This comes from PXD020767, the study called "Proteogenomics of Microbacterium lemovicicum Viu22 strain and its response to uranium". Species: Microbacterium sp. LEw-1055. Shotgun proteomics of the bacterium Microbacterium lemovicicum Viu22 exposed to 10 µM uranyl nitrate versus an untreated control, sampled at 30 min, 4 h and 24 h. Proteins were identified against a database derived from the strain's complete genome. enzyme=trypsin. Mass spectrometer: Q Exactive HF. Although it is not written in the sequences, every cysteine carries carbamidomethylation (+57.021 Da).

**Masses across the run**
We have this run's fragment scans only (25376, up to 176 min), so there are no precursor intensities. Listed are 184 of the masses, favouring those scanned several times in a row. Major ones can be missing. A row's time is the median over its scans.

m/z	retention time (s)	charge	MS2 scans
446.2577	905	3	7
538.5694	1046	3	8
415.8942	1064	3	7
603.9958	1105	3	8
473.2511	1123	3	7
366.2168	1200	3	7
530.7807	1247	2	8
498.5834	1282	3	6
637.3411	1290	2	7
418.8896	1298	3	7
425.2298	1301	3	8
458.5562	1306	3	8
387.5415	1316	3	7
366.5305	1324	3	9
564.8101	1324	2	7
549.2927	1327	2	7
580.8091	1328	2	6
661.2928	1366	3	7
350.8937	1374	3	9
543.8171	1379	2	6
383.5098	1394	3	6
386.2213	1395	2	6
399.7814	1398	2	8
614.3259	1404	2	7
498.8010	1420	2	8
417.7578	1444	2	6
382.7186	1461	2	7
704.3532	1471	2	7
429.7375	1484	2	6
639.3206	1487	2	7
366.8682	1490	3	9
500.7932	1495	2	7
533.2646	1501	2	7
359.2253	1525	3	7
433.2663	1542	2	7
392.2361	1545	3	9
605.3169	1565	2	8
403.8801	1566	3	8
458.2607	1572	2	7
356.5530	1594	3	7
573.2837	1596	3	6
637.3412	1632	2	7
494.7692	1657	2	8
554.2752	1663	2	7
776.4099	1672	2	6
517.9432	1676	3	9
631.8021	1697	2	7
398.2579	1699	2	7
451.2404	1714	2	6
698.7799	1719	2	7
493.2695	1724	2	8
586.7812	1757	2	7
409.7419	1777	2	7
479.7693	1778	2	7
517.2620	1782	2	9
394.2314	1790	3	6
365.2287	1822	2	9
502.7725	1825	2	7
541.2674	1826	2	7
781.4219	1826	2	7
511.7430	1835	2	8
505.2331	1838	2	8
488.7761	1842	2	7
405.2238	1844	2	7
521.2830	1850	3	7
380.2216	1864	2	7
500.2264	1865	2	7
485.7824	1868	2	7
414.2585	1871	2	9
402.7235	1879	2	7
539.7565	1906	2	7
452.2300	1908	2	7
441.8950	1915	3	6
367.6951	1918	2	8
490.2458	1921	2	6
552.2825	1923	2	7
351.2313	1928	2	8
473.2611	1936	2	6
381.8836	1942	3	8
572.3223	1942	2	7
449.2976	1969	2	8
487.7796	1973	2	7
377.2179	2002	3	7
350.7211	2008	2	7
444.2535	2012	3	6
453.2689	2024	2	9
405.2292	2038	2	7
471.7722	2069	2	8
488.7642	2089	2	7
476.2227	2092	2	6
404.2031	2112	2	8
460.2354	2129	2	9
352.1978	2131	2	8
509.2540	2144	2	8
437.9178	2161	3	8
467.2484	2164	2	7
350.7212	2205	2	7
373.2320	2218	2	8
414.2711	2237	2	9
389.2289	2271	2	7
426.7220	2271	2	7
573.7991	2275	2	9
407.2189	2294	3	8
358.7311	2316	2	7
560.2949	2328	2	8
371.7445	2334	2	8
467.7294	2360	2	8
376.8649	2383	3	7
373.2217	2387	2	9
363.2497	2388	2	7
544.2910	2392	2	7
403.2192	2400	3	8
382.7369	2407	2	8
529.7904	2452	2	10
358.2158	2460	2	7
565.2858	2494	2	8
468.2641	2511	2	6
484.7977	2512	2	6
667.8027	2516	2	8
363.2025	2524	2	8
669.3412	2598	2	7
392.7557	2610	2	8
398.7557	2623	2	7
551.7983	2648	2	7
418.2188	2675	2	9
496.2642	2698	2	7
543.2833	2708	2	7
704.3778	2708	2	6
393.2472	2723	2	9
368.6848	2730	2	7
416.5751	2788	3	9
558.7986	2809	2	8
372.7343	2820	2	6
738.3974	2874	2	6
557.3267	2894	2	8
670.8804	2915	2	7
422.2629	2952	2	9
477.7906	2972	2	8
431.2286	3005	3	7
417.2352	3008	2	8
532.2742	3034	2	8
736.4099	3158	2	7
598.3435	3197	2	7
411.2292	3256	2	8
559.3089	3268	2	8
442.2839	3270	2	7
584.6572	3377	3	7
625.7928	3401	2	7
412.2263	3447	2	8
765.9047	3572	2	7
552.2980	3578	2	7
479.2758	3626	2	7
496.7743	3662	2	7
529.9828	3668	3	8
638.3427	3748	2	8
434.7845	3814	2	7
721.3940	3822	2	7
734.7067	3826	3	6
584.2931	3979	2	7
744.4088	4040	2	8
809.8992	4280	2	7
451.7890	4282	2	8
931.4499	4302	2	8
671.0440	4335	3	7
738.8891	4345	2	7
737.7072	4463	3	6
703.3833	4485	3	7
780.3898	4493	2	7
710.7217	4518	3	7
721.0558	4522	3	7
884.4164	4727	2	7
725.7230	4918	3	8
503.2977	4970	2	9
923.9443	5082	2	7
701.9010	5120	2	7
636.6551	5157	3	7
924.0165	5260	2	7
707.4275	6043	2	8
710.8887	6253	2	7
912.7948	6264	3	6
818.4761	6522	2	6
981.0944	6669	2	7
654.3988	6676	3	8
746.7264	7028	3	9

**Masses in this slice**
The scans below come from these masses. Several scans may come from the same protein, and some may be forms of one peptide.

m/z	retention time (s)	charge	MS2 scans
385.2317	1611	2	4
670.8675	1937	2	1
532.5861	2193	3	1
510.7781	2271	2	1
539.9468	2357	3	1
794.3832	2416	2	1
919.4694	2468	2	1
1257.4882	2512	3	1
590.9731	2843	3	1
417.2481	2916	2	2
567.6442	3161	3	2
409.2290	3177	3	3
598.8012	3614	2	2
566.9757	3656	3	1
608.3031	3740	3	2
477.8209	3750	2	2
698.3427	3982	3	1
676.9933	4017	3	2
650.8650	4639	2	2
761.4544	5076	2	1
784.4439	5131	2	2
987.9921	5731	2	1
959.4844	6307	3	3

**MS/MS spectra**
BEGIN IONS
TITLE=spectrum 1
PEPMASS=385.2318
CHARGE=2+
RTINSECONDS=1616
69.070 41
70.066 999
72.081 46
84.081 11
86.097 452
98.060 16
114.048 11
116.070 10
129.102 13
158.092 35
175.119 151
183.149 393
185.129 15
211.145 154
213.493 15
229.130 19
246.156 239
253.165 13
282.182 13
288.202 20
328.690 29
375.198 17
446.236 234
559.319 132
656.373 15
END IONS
Marked peaks:
70.066,imm. P
86.097,imm. L/I
183.149,a(2)
246.156,y(2)
446.236,y(4)
211.145,b(2)
175.119,y(1)
559.319,y(5)
158.092,y(1)-NH3
328.690,y(6)^2
229.130,y(2)-NH3
375.198,y(3)
185.129,internal LA
656.373,y(6)
282.182,internal PLA
Peptide candidates:
1) IPLAEAR | very high
Protein: Aspartate--tRNA ligase (aspS, A0A147F8X5, Microbacterium testaceum)

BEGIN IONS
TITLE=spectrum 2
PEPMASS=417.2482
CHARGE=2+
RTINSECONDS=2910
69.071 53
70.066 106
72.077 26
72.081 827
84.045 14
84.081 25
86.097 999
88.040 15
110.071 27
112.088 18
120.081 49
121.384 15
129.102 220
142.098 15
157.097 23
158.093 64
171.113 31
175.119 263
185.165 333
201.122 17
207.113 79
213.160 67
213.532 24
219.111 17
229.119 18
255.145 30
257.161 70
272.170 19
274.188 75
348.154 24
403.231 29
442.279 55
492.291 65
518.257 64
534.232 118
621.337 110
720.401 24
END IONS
Marked peaks:
86.097,imm. L/I
72.081,imm. V
185.165,a(2)
175.119,y(1)
621.337,y(5)
274.188,y(2)
257.161,y(2)-NH3
213.160,b(2)
492.291,y(4)
158.093,y(1)-NH3
120.081,imm. F
171.113,internal AV
720.401,y(6)
348.154,internal EFA
112.088,imm. R-NH3
229.119,internal VE
201.122,internal VE-CO
219.111,internal FA
84.045,imm. E-H2O
Peptide candidates:
1) IVEFAVR | very high

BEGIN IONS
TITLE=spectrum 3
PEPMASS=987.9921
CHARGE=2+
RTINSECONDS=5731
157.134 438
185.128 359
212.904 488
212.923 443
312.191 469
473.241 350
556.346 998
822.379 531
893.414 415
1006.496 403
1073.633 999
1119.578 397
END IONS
Marked peaks:
822.379,y(8)
157.134,a(2)
893.414,y(9)
1006.496,y(10)
1119.578,y(11)
185.128,b(2)
Peptide candidates:
1) AIEAGDADLILAGGVESMSR | high

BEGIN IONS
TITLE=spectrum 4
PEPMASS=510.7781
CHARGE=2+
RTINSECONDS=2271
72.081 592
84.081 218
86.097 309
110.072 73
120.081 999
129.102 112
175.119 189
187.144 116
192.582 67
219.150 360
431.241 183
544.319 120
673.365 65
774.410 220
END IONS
Marked peaks:
120.081,imm. F
72.081,imm. V
219.150,a(2)
86.097,imm. L/I
774.410,y(7)
175.119,y(1)
431.241,y(4)
544.319,y(5)
673.365,y(6)
Peptide candidates:
1) VFTELQAGR | low
2) VFTEIQAGR | low
Leucine and isoleucine cannot be told apart here.
Protein: ABC transporter substrate-binding protein (DC432_10460, A0A2T7WG14, Microbacterium testaceum)

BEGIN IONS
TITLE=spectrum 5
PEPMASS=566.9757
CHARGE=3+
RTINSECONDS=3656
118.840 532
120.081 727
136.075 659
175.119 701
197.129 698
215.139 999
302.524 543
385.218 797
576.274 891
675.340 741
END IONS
Marked peaks:
576.274,y(5)
385.218,b(3)
675.340,y(6)
175.119,y(1)
Peptide candidates:
1) RLDPTQLSLVGDQTR | high

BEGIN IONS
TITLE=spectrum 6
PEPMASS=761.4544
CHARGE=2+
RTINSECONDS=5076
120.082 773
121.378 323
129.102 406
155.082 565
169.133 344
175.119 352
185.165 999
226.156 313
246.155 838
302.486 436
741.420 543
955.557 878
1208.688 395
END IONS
Marked peaks:
185.165,a(2)
955.557,y(9)
246.155,y(2)
155.082,internal PG
741.420,y(7)
1208.688,y(12)
175.119,y(1)
Peptide candidates:
1) IVTPGVTLGLPVEAR | high

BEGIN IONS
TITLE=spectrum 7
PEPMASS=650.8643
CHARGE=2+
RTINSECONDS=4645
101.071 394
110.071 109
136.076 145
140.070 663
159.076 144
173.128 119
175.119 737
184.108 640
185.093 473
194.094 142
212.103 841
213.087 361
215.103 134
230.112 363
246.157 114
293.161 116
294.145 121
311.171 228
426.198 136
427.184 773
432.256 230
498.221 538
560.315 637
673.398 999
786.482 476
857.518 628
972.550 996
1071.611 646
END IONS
Marked peaks:
673.398,y(6)
972.550,y(9)
212.103,b(2)-H2O
427.184,b(4)-NH3
175.119,y(1)
1071.611,y(10)
560.315,y(5)
857.518,y(8)
498.221,b(5)-NH3
786.482,y(7)
101.071,a(1)
230.112,b(2)
213.087,b(2)-NH3
432.256,y(4)
311.171,b(3)-H2O
426.198,b(4)-H2O
215.103,internal VD
246.157,y(2)
Peptide candidates:
1) QTVDALIQSVAR | very high

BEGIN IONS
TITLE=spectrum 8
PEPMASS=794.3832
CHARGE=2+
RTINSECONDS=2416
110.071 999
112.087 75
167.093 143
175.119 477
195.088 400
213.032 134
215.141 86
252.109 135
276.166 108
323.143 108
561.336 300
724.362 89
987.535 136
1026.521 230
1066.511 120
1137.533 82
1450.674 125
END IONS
Marked peaks:
110.071,imm. H
175.119,y(1)
195.088,b(2)
167.093,a(2)
252.109,b(3)
1450.674,y(14)
1066.511,y(9)
323.143,b(4)
276.166,y(2)
724.362,y(6)
112.087,imm. R-NH3
Peptide candidates:
1) HGGAQANIDAFTETR | very high

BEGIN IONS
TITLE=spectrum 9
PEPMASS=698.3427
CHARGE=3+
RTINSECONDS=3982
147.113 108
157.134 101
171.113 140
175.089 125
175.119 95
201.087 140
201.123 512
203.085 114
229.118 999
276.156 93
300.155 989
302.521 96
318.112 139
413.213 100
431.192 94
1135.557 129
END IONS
Marked peaks:
229.118,b(2)
300.155,b(3)
201.123,a(2)
201.087,internal AE
171.113,internal VA
318.112,internal DAM
1135.557,y(9)
175.089,internal AM-CO
203.085,internal AM
147.113,y(1)
413.213,y(3)
431.192,b(4)
276.156,y(2)
Peptide candidates:
1) LDAMVAEIDPDRPWAHEK | high

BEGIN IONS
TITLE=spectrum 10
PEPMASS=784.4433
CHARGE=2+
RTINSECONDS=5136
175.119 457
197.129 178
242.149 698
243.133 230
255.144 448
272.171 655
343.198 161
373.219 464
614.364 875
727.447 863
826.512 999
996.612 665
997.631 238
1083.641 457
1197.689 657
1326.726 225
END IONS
Marked peaks:
826.512,y(8)
614.364,y(6)
727.447,y(7)
242.149,b(3)
996.612,y(10)
1197.689,y(12)
272.171,y(2)
373.219,y(3)
1083.641,y(11)
175.119,y(1)
255.144,y(2)-NH3
243.133,internal LE
1326.726,y(13)
343.198,internal GAIT
Peptide candidates:
1) GALENSGLVLGAITPR | very high

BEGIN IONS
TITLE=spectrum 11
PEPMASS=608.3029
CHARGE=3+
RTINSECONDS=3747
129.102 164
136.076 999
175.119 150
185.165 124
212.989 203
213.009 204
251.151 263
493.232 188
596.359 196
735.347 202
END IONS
Marked peaks:
136.076,imm. Y
251.151,b(2)
735.347,y(7)
596.359,b(5)
493.232,y(5)
175.119,y(1)
Peptide candidates:
1) HLVVFPMYTQNGSSSR | high

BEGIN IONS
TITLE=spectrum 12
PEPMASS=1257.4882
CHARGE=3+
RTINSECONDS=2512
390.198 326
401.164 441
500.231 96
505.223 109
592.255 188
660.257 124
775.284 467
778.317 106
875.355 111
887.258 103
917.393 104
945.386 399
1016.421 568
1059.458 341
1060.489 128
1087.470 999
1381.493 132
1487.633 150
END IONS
Marked peaks:
1087.470,b(11)
1016.421,b(10)
775.284,b(7)
401.164,internal DDVA
945.386,b(9)
390.198,y(4)
592.255,y(6)
1487.633,b(15)
1381.493,y(14)
660.257,b(6)
505.223,y(5)
778.317,y(8)
917.393,a(9)
500.231,internal PTSDV
Peptide candidates:
1) SRDADDDVAAAPTSDVANDASDDDGSDDNDDASDGDAK | high

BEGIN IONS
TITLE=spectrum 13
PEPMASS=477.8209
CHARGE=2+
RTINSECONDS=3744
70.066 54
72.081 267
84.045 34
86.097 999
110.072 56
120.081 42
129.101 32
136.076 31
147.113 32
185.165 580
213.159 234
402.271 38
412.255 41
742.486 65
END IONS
Marked peaks:
86.097,imm. L/I
185.165,a(2)
72.081,imm. V
213.159,b(2)
742.486,y(7)
412.255,internal LVQA
402.271,y(4)
84.045,imm. Q-NH3
147.113,y(1)
129.101,y(1)-H2O
Peptide candidates:
1) IVLVQALAK | high
Protein: 16S rRNA (Uracil(1498)-N(3))-methyltransferase (NMQ05_07870, A0ACD4BAR1, Microbacterium maritypicum)

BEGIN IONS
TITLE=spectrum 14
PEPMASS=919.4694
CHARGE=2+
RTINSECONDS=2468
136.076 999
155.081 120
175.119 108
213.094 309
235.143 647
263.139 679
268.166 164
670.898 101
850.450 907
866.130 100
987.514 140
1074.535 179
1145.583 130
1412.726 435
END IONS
Marked peaks:
136.076,imm. Y
850.450,y(8)
263.139,b(2)
235.143,a(2)
1412.726,y(14)
1074.535,y(10)
268.166,internal PGL
987.514,y(9)
1145.583,y(11)
155.081,internal PG
175.119,y(1)
Peptide candidates:
1) VYYPGLASHPGHELAAR | high

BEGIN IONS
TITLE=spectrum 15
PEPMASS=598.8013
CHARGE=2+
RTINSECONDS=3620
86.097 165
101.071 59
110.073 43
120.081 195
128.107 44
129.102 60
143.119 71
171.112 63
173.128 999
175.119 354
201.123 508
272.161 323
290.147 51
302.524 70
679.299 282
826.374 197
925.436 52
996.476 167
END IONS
Marked peaks:
173.128,a(2)
201.123,b(2)
175.119,y(1)
272.161,b(3)
679.299,y(5)
826.374,y(6)
120.081,imm. F
996.476,y(8)
143.119,internal VA-CO
171.112,internal VA
925.436,y(7)
290.147,y(2)
Peptide candidates:
1) TVAVFPYEDR | very high

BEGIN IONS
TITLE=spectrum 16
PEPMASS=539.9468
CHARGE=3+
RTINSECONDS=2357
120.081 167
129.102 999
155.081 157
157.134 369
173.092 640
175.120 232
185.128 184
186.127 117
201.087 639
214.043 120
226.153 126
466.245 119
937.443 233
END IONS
Marked peaks:
173.092,a(2)
201.087,b(2)
157.134,internal AL-CO
937.443,y(9)
175.120,y(1)
185.128,internal AL
226.153,internal PK
466.245,y(4)
Peptide candidates:
1) AEALAPKGEDGIGAYR | high

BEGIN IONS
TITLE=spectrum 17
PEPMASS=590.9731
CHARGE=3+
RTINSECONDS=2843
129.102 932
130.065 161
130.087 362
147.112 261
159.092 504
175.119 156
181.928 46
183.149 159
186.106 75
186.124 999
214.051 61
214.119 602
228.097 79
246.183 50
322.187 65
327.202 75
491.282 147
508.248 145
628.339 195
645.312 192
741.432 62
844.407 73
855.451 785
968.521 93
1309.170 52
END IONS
Marked peaks:
129.102,y(1)-H2O
159.092,imm. W
130.087,y(1)-NH3
147.112,y(1)
628.339,b(6)
491.282,y(5)
844.407,b(8)
741.432,y(7)
246.183,y(2)
Peptide candidates:
1) LGVKDDSEWLHSSAVK | high

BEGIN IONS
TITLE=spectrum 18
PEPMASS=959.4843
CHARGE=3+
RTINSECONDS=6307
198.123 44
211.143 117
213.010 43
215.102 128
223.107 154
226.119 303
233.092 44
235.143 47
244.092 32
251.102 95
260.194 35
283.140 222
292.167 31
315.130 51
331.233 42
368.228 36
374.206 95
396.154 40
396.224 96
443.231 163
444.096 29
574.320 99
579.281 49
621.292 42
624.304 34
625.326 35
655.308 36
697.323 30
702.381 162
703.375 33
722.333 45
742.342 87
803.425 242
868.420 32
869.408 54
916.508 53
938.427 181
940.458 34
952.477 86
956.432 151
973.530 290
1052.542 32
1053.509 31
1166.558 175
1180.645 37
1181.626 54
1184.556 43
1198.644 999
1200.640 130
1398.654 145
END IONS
Marked peaks:
1198.644,y(12)
226.119,internal PQ
973.530,y(10)
803.425,y(8)
283.140,internal PQG
938.427,b(8)-H2O
1166.558,b(10)
702.381,y(7)
223.107,internal YS-CO
956.432,b(8)
1398.654,b(12)-H2O
215.102,b(2)
211.143,internal PL
574.320,y(5)
396.224,internal PQGL
374.206,internal PLY
251.102,internal YS
952.477,b(16)^2
869.408,b(7)
1181.626,y(12)-NH3
916.508,y(9)
315.130,internal ANE
722.333,b(6)
198.123,internal PQ-CO
233.092,internal YS-H2O
621.292,b(5)
331.233,y(3)
1180.645,y(12)-H2O
260.194,y(2)
624.304,internal PLYSY
244.092,internal NE
1053.509,b(9)
292.167,internal YK
Peptide candidates:
1) DVYKDTFSPLYSYVPQGLTGANEALK | very high

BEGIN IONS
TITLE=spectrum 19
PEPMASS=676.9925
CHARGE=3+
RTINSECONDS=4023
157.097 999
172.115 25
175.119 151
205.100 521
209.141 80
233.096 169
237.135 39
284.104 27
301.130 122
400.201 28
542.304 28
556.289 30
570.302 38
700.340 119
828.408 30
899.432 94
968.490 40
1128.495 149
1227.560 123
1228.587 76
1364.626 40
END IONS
Marked peaks:
157.097,internal GV
205.100,a(2)
233.096,b(2)
175.119,y(1)
1128.495,y(9)
1227.560,y(10)
301.130,internal YH
700.340,y(5)
899.432,y(7)
209.141,internal HV-CO
1364.626,y(11)
237.135,internal HV
828.408,y(6)
Peptide candidates:
1) TMLGVYHVNDAQSFYQR | very high

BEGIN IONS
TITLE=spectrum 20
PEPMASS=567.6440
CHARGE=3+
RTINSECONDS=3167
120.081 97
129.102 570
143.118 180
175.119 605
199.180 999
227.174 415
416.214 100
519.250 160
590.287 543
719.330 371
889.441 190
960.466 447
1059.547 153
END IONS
Marked peaks:
199.180,a(2)
175.119,y(1)
590.287,y(5)
960.466,y(9)
227.174,b(2)
719.330,y(6)
889.441,y(8)
519.250,y(4)
1059.547,y(10)
416.214,internal ADKT
Peptide candidates:
1) LLADKTVAGLEANTER | very high

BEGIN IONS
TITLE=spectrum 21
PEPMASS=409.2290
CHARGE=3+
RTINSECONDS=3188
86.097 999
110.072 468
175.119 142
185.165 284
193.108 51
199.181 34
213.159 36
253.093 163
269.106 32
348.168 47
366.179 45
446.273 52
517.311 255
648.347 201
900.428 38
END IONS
Marked peaks:
86.097,imm. L/I
110.072,imm. H
185.165,a(2)
517.311,y(5)
648.347,y(6)
253.093,internal DH
175.119,y(1)
446.273,y(4)
366.179,internal LDH
900.428,y(8)
213.159,b(2)
269.106,internal HM
Peptide candidates:
1) VILDHMAGLTR | very high

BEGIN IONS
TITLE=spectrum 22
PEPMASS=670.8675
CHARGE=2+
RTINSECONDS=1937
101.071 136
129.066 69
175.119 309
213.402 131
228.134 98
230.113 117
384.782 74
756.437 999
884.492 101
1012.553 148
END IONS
Marked peaks:
756.437,y(7)
175.119,y(1)
1012.553,y(10)
101.071,a(2)
230.113,internal TGA
884.492,y(8)
228.134,b(3)
129.066,b(2)
Peptide candidates:
1) AGVTGAQPSVQAVR | high

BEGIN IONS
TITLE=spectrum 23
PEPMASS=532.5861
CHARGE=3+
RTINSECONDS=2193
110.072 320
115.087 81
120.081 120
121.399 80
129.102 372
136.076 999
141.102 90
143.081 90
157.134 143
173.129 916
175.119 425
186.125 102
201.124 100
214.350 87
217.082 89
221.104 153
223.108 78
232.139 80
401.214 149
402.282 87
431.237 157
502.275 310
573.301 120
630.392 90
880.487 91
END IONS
Marked peaks: no ion series assigned
Peptide candidates: unknown

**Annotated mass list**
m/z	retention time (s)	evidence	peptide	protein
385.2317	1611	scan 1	IPLAEAR	aspS
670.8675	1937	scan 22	AGVTGAQPSVQAVR	-
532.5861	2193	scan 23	not assigned	-
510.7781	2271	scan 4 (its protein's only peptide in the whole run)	VFTELQAGR (I or L uncertain)	ABC transporter substrate-binding protein (A0A2T7WG14) (rests on one peptide)
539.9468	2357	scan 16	AEALAPKGEDGIGAYR	-
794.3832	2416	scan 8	HGGAQANIDAFTETR	-
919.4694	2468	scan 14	VYYPGLASHPGHELAAR	-
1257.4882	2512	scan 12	SRDADDDVAAAPTSDVANDASDDDGSDDNDDASDGDAK	-
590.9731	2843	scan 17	LGVKDDSEWLHSSAVK	-
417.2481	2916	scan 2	IVEFAVR	-
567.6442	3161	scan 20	LLADKTVAGLEANTER	-
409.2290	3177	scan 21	VILDHMAGLTR	-
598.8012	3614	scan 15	TVAVFPYEDR	-
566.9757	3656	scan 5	RLDPTQLSLVGDQTR	-
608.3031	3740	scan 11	HLVVFPMYTQNGSSSR	-
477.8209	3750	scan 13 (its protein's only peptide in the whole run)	IVLVQALAK	16S rRNA (Uracil(1498)-N(3))-methyltransferase (A0ACD4BAR1) (rests on one peptide)
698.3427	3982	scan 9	LDAMVAEIDPDRPWAHEK	-
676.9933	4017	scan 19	TMLGVYHVNDAQSFYQR	-
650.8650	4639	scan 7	QTVDALIQSVAR	-
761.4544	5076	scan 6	IVTPGVTLGLPVEAR	-
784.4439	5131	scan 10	GALENSGLVLGAITPR	-
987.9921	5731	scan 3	AIEAGDADLILAGGVESMSR	-
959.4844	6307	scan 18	DVYKDTFSPLYSYVPQGLTGANEALK	-